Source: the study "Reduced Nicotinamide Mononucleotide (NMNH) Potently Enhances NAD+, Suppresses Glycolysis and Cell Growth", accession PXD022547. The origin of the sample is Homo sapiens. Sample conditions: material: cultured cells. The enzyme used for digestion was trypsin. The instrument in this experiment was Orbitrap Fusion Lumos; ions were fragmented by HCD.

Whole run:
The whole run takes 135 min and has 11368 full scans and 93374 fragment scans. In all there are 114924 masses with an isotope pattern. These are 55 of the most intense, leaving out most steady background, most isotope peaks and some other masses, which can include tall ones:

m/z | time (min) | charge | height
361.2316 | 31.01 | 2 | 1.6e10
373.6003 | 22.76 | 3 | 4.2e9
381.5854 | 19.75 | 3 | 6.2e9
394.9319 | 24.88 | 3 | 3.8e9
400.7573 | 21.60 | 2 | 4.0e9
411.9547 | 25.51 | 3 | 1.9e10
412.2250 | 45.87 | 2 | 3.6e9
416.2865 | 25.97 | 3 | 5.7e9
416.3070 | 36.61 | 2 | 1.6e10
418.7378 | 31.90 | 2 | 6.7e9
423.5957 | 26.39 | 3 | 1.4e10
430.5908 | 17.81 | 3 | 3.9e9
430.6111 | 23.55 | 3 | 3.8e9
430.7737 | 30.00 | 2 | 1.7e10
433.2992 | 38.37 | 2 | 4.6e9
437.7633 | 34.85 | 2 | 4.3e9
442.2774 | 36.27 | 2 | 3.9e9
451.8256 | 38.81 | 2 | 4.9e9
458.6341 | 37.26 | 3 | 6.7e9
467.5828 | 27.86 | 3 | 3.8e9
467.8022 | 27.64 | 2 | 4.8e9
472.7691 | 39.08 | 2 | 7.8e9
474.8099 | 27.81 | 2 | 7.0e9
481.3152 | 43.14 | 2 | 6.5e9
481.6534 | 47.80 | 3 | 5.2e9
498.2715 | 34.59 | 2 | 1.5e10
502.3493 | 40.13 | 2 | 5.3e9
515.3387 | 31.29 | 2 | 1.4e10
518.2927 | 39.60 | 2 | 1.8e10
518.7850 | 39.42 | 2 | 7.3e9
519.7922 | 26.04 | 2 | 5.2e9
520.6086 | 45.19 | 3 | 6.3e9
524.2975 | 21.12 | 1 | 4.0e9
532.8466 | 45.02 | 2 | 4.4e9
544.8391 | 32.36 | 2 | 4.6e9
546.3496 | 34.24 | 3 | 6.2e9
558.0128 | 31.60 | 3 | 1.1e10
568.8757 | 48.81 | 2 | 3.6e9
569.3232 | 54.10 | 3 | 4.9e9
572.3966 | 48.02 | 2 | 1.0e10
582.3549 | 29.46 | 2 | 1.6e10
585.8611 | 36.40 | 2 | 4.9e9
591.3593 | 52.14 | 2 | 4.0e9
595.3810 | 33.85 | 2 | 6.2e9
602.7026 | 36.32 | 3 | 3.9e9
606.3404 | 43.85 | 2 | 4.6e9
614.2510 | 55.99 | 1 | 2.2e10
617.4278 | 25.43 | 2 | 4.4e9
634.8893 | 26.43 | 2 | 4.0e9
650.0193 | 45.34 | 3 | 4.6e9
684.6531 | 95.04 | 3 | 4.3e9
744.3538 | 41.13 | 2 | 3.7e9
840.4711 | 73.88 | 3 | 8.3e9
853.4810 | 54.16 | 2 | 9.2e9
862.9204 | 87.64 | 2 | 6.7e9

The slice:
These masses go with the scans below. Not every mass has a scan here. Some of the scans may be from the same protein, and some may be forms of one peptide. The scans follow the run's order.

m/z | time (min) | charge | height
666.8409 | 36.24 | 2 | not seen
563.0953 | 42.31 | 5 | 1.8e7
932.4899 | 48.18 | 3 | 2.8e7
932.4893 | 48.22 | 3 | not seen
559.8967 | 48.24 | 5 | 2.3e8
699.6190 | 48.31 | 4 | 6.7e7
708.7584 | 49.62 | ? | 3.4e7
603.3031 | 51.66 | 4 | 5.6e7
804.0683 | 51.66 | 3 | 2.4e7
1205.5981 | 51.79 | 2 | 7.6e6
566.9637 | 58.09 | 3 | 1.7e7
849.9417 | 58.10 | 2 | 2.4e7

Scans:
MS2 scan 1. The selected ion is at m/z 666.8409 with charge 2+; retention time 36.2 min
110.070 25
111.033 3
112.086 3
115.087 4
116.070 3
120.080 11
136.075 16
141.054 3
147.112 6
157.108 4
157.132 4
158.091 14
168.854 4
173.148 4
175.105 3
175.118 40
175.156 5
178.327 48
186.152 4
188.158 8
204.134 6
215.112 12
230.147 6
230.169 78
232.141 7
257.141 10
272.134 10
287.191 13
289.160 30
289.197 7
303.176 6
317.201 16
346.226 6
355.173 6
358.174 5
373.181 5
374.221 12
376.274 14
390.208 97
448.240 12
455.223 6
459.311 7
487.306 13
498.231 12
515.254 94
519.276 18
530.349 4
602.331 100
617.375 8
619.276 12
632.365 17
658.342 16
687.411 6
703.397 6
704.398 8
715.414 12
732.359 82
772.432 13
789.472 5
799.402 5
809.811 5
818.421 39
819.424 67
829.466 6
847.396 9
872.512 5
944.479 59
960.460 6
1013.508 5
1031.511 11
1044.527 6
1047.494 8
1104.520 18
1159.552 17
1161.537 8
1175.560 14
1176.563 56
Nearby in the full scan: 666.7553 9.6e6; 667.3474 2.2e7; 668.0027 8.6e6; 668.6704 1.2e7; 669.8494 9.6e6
Interpreted peaks: Imm-R-NH3 = 112.086, y1-H2O = 157.108, y1-NH3 = 158.091, y1 = 175.118, whole tag = 230.169, y2-NH3 = 272.134, y2 = 289.160, b1 = 317.201, b2 = 448.240, y4-NH3 = 498.231, y4 = 515.254, b3 = 519.276, b4 = 632.365, b5 = 703.397, b6 = 818.421, b8 = 1044.527
Top hit: [TMT6plex]-SMALADPENR - 99%

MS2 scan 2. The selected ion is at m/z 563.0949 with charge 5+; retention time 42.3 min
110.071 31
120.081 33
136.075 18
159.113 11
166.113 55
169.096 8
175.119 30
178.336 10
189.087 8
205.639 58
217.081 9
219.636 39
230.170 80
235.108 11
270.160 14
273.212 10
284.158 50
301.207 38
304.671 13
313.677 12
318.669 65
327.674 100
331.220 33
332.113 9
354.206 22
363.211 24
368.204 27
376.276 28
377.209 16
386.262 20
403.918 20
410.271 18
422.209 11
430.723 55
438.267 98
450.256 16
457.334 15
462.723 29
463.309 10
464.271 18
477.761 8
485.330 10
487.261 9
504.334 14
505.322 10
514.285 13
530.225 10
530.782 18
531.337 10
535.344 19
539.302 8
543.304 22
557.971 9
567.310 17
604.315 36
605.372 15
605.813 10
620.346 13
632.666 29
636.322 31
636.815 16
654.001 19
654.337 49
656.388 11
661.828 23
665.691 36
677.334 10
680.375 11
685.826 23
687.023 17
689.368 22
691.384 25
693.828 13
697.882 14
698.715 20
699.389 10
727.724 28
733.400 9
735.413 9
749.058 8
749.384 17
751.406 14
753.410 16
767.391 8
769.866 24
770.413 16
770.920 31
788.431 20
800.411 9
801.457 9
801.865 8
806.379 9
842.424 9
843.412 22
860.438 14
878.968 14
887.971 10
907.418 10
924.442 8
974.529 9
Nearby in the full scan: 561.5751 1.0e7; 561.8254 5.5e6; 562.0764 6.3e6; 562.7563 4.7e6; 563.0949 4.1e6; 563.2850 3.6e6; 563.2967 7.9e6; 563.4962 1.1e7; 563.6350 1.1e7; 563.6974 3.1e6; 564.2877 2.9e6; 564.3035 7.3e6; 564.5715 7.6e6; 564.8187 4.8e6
Interpreted peaks: Imm-H = 110.071, Imm-F = 120.081, Imm-Y = 136.075, y2^2 = 166.113, int. PA = 169.096, y1 = 175.119, int. ES-CO = 189.087, int. ES = 217.081, b2^2 = 219.636, whole tag = 230.170, int. FS = 235.108, a1 = 273.212, b3^2 = 284.158, b1 = 301.207, b4-H2O^2 = 318.669, b4^2 = 327.674, y2 = 331.220, b5-H2O^2 = 368.204, b5^2 = 377.209, b7^3 = 403.918, a2 = 410.271, y7-CH4SO^2 = 430.723, b2 = 438.267, int. VK[TMT6plex] = 457.334, y7^2 = 462.723, b10^3 = 514.285, b3 = 567.310, b7^2 = 605.372, y14^3 = 654.001, b4 = 654.337, y11-CH4SO^2 = 661.828, y15^3 = 687.023, int. K[TMT6plex]SED = 689.368, y11^2 = 693.828, y17^3 = 749.058, b5 = 753.410, y13-CH4SO^2 = 769.866, b10^2 = 770.920, y13^2 = 801.865, y7-CH4SO = 860.438, b12-H2O^2 = 878.968, b12^2 = 887.971, y7-NH3 = 907.418, y7 = 924.442
Top hit: [TMT6plex]-AHESVVK[TMT6plex]SEDFSLPAYM[Oxidation]DRR - 99%

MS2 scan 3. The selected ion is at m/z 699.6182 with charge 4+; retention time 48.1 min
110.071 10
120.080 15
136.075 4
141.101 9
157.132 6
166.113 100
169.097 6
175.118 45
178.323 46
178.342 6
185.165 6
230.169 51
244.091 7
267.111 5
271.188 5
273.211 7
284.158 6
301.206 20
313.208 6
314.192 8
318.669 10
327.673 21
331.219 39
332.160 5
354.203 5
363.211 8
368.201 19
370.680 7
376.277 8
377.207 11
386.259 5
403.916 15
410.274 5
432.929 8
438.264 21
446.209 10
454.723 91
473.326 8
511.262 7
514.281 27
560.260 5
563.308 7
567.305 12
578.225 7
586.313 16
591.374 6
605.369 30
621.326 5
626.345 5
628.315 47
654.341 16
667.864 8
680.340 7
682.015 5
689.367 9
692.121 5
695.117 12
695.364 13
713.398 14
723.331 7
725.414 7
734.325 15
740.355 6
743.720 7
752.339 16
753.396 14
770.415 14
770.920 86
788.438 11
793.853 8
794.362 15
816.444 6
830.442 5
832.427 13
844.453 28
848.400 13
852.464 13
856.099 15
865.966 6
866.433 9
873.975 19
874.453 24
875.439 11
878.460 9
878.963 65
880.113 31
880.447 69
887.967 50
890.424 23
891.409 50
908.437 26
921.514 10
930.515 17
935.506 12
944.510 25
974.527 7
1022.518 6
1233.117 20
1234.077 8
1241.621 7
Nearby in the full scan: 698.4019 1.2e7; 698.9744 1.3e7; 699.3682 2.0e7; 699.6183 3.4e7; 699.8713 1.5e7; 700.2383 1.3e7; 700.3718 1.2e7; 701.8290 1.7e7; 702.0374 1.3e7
Relative to scan 2, this peptide measures about 15.99 Da lighter. Recurring here: scan 2's b7^2, b7^3, b10^2, b10^3, b12^2, y1, y2 and y2^2. Shifted by that mass, divided by the ion's charge: that scan's y7 to 908.437, y7^2 to 454.723, y17^3 to 743.720.
Interpreted peaks: Imm-H = 110.071, Imm-F = 120.080, Imm-Y = 136.075, int. PA-CO = 141.101, y2^2 = 166.113, int. PA = 169.097, y1 = 175.118, whole tag = 230.169, a1 = 273.211, b3^2 = 284.158, b1 = 301.206, y2-H2O = 313.208, y2-NH3 = 314.192, b4-H2O^2 = 318.669, b4^2 = 327.673, y2 = 331.219, int. PAY = 332.160, b5-H2O^2 = 368.201, y5^2 = 370.680, b5^2 = 377.207, b7^3 = 403.916, a2 = 410.274, b8^3 = 432.929, b2 = 438.264, y7-NH3^2 = 446.209, y7^2 = 454.723, y8^2 = 511.262, b10^3 = 514.281, y4-NH3 = 560.260, b11^3 = 563.308, b3 = 567.305, int. PAYMD = 578.225, b7^2 = 605.369, a4 = 626.345, y10^2 = 628.315, b4 = 654.341, int. K[TMT6plex]SED = 689.367, p-H2O^4 = 695.117, p-NH3^4 = 695.364, b9^2 = 713.398, y5-NH3 = 723.331, a5 = 725.414, int. PAYMDR = 734.325, y5 = 740.355, y17^3 = 743.720, b5 = 753.396, b10^2 = 770.920, y6-NH3 = 794.362, y19^3 = 832.427, b11^2 = 844.453, b6 = 852.464, b19^3 = 874.453, b12-H2O^2 = 878.963, b12^2 = 887.967, y7-H2O = 890.424, y7-NH3 = 891.409, y7 = 908.437, b13-H2O^2 = 935.506, b13^2 = 944.510, b18^2 = 1233.117
Top hit: [TMT6plex]-AHESVVK[TMT6plex]SEDFSLPAYMDRR - 99%

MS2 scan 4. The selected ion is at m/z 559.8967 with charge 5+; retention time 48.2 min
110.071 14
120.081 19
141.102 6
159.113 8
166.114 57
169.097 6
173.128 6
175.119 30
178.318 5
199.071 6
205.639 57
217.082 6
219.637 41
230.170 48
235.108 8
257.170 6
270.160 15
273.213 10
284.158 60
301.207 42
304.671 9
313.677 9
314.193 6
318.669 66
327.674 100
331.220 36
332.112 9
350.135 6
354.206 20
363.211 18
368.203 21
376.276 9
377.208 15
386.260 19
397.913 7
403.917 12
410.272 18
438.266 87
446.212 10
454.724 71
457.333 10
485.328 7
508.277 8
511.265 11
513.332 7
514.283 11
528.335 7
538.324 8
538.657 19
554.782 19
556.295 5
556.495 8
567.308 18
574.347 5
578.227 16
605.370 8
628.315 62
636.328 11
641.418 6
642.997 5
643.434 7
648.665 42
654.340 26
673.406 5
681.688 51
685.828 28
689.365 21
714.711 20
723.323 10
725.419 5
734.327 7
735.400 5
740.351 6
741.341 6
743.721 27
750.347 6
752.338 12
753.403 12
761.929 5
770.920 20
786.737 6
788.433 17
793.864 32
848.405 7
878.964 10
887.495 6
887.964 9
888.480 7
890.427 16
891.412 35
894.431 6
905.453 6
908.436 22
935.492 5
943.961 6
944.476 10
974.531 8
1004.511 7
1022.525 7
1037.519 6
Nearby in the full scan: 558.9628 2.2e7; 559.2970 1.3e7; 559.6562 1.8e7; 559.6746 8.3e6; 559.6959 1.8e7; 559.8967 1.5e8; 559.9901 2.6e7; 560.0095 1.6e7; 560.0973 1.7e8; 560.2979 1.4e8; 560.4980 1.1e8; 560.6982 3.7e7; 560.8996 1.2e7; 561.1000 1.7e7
The same neutral mass as scan 3, in a different charge state and at about the same time. The peaks in common include scan 3's y2, y2^2, y5, y7, y7^2, y8^2, y10^2 and y17^3.
Interpreted peaks: Imm-H = 110.071, Imm-F = 120.081, int. PA-CO = 141.102, y2^2 = 166.114, int. PA = 169.097, y1 = 175.119, int. ES-H2O = 199.071, int. ES = 217.082, b2^2 = 219.637, whole tag = 230.170, int. FS = 235.108, a1 = 273.213, b3^2 = 284.158, b1 = 301.207, y2-NH3 = 314.193, b4-H2O^2 = 318.669, b4^2 = 327.674, y2 = 331.220, int. DFS = 350.135, b5-H2O^2 = 368.203, b5^2 = 377.208, b7^3 = 403.917, a2 = 410.272, b2 = 438.266, y7-NH3^2 = 446.212, y7^2 = 454.724, int. VK[TMT6plex] = 457.333, y8^2 = 511.265, b10^3 = 514.283, y9^2 = 554.782, p-H2O^5 = 556.295, p-NH3^5 = 556.495, b3 = 567.308, int. PAYMD = 578.227, b7^2 = 605.370, y10^2 = 628.315, b4-H2O = 636.328, int. SVVK[TMT6plex] = 643.434, y14^3 = 648.665, b4 = 654.340, int. VK[TMT6plex]SE = 673.406, y15^3 = 681.688, y11^2 = 685.828, int. K[TMT6plex]SED = 689.365, y16^3 = 714.711, y5-NH3 = 723.323, int. PAYMDR = 734.327, b5-H2O = 735.400, y5 = 740.351, y12-H2O^2 = 741.341, y17^3 = 743.721, y12^2 = 750.347, b5 = 753.403, b10^2 = 770.920, y18^3 = 786.737, y13^2 = 793.864, b12-H2O^2 = 878.964, b12^2 = 887.964, y7-H2O = 890.427, y7-NH3 = 891.412, y7 = 908.436
Top hit: [TMT6plex]-AHESVVK[TMT6plex]SEDFSLPAYMDRR - 99%

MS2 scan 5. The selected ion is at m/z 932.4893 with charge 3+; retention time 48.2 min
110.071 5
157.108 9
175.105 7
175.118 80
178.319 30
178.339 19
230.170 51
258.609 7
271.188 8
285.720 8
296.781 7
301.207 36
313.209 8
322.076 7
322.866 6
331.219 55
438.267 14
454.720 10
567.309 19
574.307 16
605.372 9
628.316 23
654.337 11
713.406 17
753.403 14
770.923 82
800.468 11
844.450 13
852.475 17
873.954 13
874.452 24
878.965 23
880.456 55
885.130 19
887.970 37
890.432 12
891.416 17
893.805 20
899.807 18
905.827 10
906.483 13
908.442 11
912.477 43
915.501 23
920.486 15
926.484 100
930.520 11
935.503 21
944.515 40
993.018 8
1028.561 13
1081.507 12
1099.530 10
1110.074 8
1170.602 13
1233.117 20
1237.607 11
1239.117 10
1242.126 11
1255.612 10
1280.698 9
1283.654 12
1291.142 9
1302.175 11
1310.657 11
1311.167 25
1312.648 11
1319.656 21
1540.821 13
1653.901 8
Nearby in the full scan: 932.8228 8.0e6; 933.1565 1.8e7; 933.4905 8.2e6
The same neutral mass as scan 4, in a different charge state and at about the same time. The peaks in common include scan 4's b7^2, b10^2, b12^2, y1, y2, y7, y7^2 and y10^2.
Interpreted peaks: Imm-H = 110.071, y1-H2O = 157.108, y1 = 175.118, whole tag = 230.170, b1 = 301.207, y2-H2O = 313.209, y2 = 331.219, b2 = 438.267, y7^2 = 454.720, b3 = 567.309, b7^2 = 605.372, y10^2 = 628.316, b4 = 654.337, b9^2 = 713.406, b5 = 753.403, b10^2 = 770.923, b11^2 = 844.450, b6 = 852.475, b12-H2O^2 = 878.965, b12^2 = 887.970, y7-H2O = 890.432, y7-NH3 = 891.416, y7 = 908.442, p-H2O^3 = 926.484, b13-H2O^2 = 935.503, b13^2 = 944.515, b15^2 = 1028.561, b16^2 = 1110.074, y18-H2O^2 = 1170.602, b18^2 = 1233.117, y10-H2O = 1237.607, y19-H2O^2 = 1239.117, y10 = 1255.612, b19-H2O^2 = 1302.175, b19^2 = 1311.167, b10 = 1540.821
Top hit: [TMT6plex]-AHESVVK[TMT6plex]SEDFSLPAYMDRR - 99%

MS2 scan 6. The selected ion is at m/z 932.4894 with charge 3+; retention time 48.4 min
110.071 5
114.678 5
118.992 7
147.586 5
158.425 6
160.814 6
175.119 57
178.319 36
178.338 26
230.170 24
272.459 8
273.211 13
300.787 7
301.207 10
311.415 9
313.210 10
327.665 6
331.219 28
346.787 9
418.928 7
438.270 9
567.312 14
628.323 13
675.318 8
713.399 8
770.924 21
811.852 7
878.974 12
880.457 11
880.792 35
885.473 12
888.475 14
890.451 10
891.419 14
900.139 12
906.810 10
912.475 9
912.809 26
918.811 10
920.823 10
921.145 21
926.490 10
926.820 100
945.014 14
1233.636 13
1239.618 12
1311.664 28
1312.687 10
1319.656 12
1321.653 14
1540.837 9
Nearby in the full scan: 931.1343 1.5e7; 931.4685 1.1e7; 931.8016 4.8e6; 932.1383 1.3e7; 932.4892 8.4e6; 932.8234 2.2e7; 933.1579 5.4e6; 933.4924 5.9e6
The same precursor as scan 5 and at about the same time. The peaks in common include that scan's b2, b3, b9^2, b10, b10^2, y1, y2 and y10^2.
Interpreted peaks: Imm-H = 110.071, y1 = 175.119, whole tag = 230.170, a1 = 273.211, b1 = 301.207, y2-H2O = 313.210, y2 = 331.219, b2 = 438.270, b3 = 567.312, y10^2 = 628.323, b9^2 = 713.399, b10^2 = 770.924, b12-H2O^2 = 878.974, y7-NH3 = 891.419, p-H2O^3 = 926.490, p-NH3^3 = 926.820, y19-NH3^2 = 1239.618, b10 = 1540.837
Top hit: [TMT6plex]-AHESVVK[TMT6plex]SEDFSLPAYMDRR - 90%

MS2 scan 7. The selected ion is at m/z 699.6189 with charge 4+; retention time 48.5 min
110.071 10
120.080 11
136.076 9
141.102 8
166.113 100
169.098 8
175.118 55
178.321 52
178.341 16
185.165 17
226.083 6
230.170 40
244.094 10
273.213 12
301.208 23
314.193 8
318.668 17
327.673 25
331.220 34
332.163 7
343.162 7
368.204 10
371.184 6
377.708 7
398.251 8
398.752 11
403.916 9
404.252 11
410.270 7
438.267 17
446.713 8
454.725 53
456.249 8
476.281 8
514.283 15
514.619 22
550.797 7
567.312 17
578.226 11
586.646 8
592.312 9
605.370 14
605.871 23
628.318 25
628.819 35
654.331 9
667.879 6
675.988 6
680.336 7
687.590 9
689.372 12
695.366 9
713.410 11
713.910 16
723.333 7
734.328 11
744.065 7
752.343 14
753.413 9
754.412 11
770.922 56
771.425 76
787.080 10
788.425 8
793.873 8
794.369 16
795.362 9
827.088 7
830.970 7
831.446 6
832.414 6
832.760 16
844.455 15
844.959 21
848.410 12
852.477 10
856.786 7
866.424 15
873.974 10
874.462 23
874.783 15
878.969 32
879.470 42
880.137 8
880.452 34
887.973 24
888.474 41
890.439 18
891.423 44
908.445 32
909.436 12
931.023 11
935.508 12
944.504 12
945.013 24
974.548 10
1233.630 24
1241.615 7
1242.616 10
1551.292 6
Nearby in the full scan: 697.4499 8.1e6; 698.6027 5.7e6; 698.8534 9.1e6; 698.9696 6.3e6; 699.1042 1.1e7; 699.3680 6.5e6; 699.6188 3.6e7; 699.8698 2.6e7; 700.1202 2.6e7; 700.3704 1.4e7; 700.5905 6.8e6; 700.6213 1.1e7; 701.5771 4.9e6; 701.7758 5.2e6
Same neutral mass as scan 6, in a different charge state and at about the same time. The peaks in common include that scan's b1, b2, b3, b9^2, b10^2, y1, y2 and y10^2.
Interpreted peaks: Imm-H = 110.071, Imm-F = 120.080, Imm-Y = 136.076, int. PA-CO = 141.102, y2^2 = 166.113, int. PA = 169.098, y1 = 175.118, whole tag = 230.170, a1 = 273.213, b1 = 301.208, y2-NH3 = 314.193, b4-H2O^2 = 318.668, b4^2 = 327.673, y2 = 331.220, int. PAY = 332.163, b5-H2O^2 = 368.204, b7^3 = 403.916, b7^3 M+1 = 404.252, a2 = 410.270, b2 = 438.267, y7^2 = 454.725, b10^3 = 514.283, b10^3 M+1 = 514.619, b3 = 567.312, int. PAYMD = 578.226, b12^3 = 592.312, b7^2 = 605.370, y10^2 = 628.318, y10^2 M+1 = 628.819, b4 = 654.331, p-NH3^4 = 695.366, b9^2 = 713.410, b9^2 M+1 = 713.910, y5-NH3 = 723.333, int. PAYMDR = 734.328, b5 = 753.413, b10^2 = 770.922, b10^2 M+1 = 771.425, y13^2 = 793.873, y6-NH3 = 794.369, y19^3 = 832.414, b11^2 = 844.455, b11^2 M+1 = 844.959, b6 = 852.477, b19^3 = 874.462, b12-H2O^2 = 878.969, b12-NH3^2 = 879.470, b12^2 = 887.973, b12^2 M+1 = 888.474, y7-H2O = 890.439, y7-NH3 = 891.423, y7 = 908.445, b13-H2O^2 = 935.508, b13^2 = 944.504, b13^2 M+1 = 945.013
Top hit: [TMT6plex]-AHESVVK[TMT6plex]SEDFSLPAYMDRR - 99%

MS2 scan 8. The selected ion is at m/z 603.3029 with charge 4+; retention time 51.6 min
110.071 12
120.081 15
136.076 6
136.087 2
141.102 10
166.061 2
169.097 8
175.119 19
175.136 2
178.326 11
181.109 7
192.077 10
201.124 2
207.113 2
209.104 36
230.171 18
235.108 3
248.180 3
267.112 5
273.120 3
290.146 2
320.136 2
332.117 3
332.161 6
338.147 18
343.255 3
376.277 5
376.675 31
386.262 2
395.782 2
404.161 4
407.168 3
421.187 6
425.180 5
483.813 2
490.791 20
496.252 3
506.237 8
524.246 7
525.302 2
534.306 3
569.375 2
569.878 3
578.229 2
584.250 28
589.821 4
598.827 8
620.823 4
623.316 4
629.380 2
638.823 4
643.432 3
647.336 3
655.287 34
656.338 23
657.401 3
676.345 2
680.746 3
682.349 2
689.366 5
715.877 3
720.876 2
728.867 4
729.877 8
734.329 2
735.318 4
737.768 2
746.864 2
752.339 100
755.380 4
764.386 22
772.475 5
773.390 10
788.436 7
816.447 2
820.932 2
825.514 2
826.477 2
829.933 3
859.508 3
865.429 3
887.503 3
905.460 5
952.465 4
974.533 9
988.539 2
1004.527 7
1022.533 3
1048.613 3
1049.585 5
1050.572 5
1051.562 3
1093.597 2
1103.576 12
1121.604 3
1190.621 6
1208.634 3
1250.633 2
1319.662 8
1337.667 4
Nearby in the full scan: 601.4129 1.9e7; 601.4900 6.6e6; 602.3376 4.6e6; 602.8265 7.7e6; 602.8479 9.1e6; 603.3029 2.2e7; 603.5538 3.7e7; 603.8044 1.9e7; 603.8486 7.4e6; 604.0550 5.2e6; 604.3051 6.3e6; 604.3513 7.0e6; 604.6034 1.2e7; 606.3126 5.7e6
Interpreted peaks: Imm-H = 110.071, Imm-F = 120.081, Imm-Y = 136.076, int. PA-CO = 141.102, int. PA = 169.097, y1 = 175.119, a2 = 181.109, int. SL = 201.124, int. FS-CO = 207.113, b2 = 209.104, whole tag = 230.171, int. FS = 235.108, y2-NH3 = 273.120, y2 = 290.146, b3-H2O = 320.136, int. PAY = 332.161, b3 = 338.147, y6^2 = 376.675, y3-NH3 = 404.161, b4-H2O = 407.168, y3 = 421.187, b4 = 425.180, b7^2 = 490.791, a5 = 496.252, b5-H2O = 506.237, b5 = 524.246, b8-H2O^2 = 525.302, b8^2 = 534.306, int. PAYMD = 578.229, y4 = 584.250, b9-H2O^2 = 589.821, b9^2 = 598.827, b6 = 623.316, int. SVVK[TMT6plex] = 643.432, b10-H2O^2 = 647.336, y5 = 655.287, b10^2 = 656.338, int. K[TMT6plex]SED = 689.366, b11-H2O^2 = 720.876, b11^2 = 729.877, y6-H2O = 734.329, y6-NH3 = 735.318, y6 = 752.339, b12-H2O^2 = 764.386, b12^2 = 773.390, b13-H2O^2 = 820.932, b13^2 = 829.933, y7 = 865.429, b15-NH3^2 = 905.460, y8 = 952.465, b8-H2O = 1049.585, b8-NH3 = 1050.572
Top hit: AHESVVK[TMT6plex]SEDFSLPAYMDR - 99%

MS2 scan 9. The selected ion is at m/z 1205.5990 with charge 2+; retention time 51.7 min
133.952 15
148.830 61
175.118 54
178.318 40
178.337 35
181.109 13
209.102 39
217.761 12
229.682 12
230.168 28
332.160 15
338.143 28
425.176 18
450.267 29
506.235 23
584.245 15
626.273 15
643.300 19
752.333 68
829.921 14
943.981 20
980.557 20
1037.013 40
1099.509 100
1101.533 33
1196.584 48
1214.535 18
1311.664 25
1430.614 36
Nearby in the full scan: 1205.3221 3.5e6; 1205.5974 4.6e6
Same neutral mass as scan 8, in a different charge state and at about the same time. Shared peaks include scan 8's b2, b3, b4, b13^2, y1, y4 and y6.
Interpreted peaks: y1 = 175.118, a2 = 181.109, b2 = 209.102, whole tag = 230.168, int. PAY = 332.160, b3 = 338.143, b4 = 425.176, b5-H2O = 506.235, y4 = 584.245, y6 = 752.333, b13^2 = 829.921, y14^2 = 943.981, b7 = 980.557, y16^2 = 1037.013, y9 = 1099.509, y17^2 = 1101.533, p-H2O^2 = 1196.584, y10 = 1214.535, b10 = 1311.664, y12 = 1430.614
Top hit: AHESVVK[TMT6plex]SEDFSLPAYMDR - 99%

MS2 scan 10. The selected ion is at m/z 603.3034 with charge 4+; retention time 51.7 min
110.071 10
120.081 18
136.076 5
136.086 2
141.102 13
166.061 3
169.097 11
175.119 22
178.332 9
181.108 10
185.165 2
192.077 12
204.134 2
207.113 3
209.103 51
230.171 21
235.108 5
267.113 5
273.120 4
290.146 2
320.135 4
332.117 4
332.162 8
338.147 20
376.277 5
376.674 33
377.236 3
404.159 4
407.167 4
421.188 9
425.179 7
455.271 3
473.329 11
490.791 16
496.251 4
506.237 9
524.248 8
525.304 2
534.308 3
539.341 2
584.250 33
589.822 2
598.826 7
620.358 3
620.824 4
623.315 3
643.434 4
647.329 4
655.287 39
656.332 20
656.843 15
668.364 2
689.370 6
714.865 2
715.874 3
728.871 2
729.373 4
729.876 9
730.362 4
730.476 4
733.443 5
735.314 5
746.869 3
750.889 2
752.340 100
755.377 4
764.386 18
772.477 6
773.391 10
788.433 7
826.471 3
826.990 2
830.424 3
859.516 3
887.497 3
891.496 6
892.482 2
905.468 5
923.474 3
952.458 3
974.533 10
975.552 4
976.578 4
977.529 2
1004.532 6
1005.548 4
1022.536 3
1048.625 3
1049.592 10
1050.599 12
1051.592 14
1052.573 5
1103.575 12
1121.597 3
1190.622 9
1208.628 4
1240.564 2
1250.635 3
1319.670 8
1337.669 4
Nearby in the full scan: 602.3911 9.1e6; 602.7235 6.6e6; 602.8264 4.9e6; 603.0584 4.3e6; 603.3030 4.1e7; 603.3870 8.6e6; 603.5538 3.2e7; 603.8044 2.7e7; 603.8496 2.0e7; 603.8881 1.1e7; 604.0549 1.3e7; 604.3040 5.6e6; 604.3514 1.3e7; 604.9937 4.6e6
Same neutral mass as scan 9, at another charge and at about the same time. The peaks in common include scan 9's b2, b3, b4, y1, y4 and y6.
Interpreted peaks: Imm-H = 110.071, Imm-F = 120.081, Imm-Y = 136.076, int. PA-CO = 141.102, int. PA = 169.097, y1 = 175.119, a2 = 181.108, int. FS-CO = 207.113, b2 = 209.103, whole tag = 230.171, int. FS = 235.108, y2-NH3 = 273.120, y2 = 290.146, b3-H2O = 320.135, int. PAY = 332.162, b3 = 338.147, y6^2 = 376.674, y3-NH3 = 404.159, b4-H2O = 407.167, y3 = 421.188, b4 = 425.179, b7^2 = 490.791, a5 = 496.251, b5-H2O = 506.237, b5 = 524.248, b8-H2O^2 = 525.304, b8^2 = 534.308, y4 = 584.250, b9-H2O^2 = 589.822, b9^2 = 598.826, b6 = 623.315, int. SVVK[TMT6plex] = 643.434, y5 = 655.287, int. K[TMT6plex]SED = 689.370, b11^2 = 729.876, y6-NH3 = 735.314, y6 = 752.340, b12-H2O^2 = 764.386, b12^2 = 773.391, b15-NH3^2 = 905.468, y8 = 952.458, b8-H2O = 1049.592, b8-H2O M+1 = 1050.599
Top hit: AHESVVK[TMT6plex]SEDFSLPAYMDR - 99%

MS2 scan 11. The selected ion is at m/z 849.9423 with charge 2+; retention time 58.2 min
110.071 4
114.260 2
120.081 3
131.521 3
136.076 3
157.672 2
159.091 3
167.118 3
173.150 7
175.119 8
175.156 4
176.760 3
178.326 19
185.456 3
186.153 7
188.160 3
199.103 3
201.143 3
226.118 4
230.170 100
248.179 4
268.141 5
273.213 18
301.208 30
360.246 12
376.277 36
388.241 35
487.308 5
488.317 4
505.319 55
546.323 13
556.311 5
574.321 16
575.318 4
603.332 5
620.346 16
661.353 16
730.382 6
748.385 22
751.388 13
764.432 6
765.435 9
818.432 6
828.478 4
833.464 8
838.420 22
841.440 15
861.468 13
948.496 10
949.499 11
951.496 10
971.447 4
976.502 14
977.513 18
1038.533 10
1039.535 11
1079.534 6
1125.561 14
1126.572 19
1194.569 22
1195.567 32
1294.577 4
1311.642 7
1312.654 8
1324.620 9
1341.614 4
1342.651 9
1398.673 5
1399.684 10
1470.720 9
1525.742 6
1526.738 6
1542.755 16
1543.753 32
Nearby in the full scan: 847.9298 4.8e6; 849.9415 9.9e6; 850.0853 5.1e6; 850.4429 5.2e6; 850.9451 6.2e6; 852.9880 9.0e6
Interpreted peaks: Imm-W = 159.091, whole tag = 230.170, a1 = 273.213, b1 = 301.208, a2 = 360.246, y1 = 376.277, b2 = 388.241, y2-H2O = 487.308, y2 = 505.319, a3 = 546.323, b3-H2O = 556.311, b3 = 574.321, y3 = 620.346, b4 = 661.353, b5-H2O = 730.382, b5 = 748.385, y4 = 751.388, y5 = 838.420, p-NH3^2 = 841.440, b6 = 861.468, b7 = 948.496, b7 M+1 = 949.499, y6 = 951.496, y7 = 1038.533, y7 M+1 = 1039.535, b8 = 1079.534, y8 = 1125.561, y8 M+1 = 1126.572, b9 = 1194.569, b9 M+1 = 1195.567, y9 = 1311.642, y9 M+1 = 1312.654, y10 = 1398.673
Top hit: [TMT6plex]-ASWSSLSMDEK[TMT6plex] - 99%

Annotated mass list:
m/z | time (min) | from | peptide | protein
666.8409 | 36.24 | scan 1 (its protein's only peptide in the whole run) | [TMT6plex]-SMALADPENR | SNTB1 (rests on one peptide)
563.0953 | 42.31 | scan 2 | [TMT6plex]-AHESVVK[TMT6plex]SEDFSLPAYM[Oxidation]DRR | COX4I1
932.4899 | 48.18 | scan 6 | [TMT6plex]-AHESVVK[TMT6plex]SEDFSLPAYMDRR | COX4I1
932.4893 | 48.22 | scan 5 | [TMT6plex]-AHESVVK[TMT6plex]SEDFSLPAYMDRR | COX4I1
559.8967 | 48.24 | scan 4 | [TMT6plex]-AHESVVK[TMT6plex]SEDFSLPAYMDRR | COX4I1
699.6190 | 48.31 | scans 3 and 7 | [TMT6plex]-AHESVVK[TMT6plex]SEDFSLPAYMDRR | COX4I1
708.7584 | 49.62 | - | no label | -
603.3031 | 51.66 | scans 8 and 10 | AHESVVK[TMT6plex]SEDFSLPAYMDR | COX4I1
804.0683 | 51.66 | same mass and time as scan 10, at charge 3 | AHESVVK[TMT6plex]SEDFSLPAYMDR | COX4I1
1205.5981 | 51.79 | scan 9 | AHESVVK[TMT6plex]SEDFSLPAYMDR | COX4I1
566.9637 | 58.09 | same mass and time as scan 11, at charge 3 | [TMT6plex]-ASWSSLSMDEK[TMT6plex] | COX4I1
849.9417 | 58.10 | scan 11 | [TMT6plex]-ASWSSLSMDEK[TMT6plex] | COX4I1

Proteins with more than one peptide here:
- Scans 2, 3, 4, 5, 6, 7, 8, 9, 10 and 11: 3 peptides of Cytochrome c oxidase subunit 4 isoform 1, mitochondrial (COX4I1, P13073). These scans cover residues 23-42 and 68-78 of its 169 residues.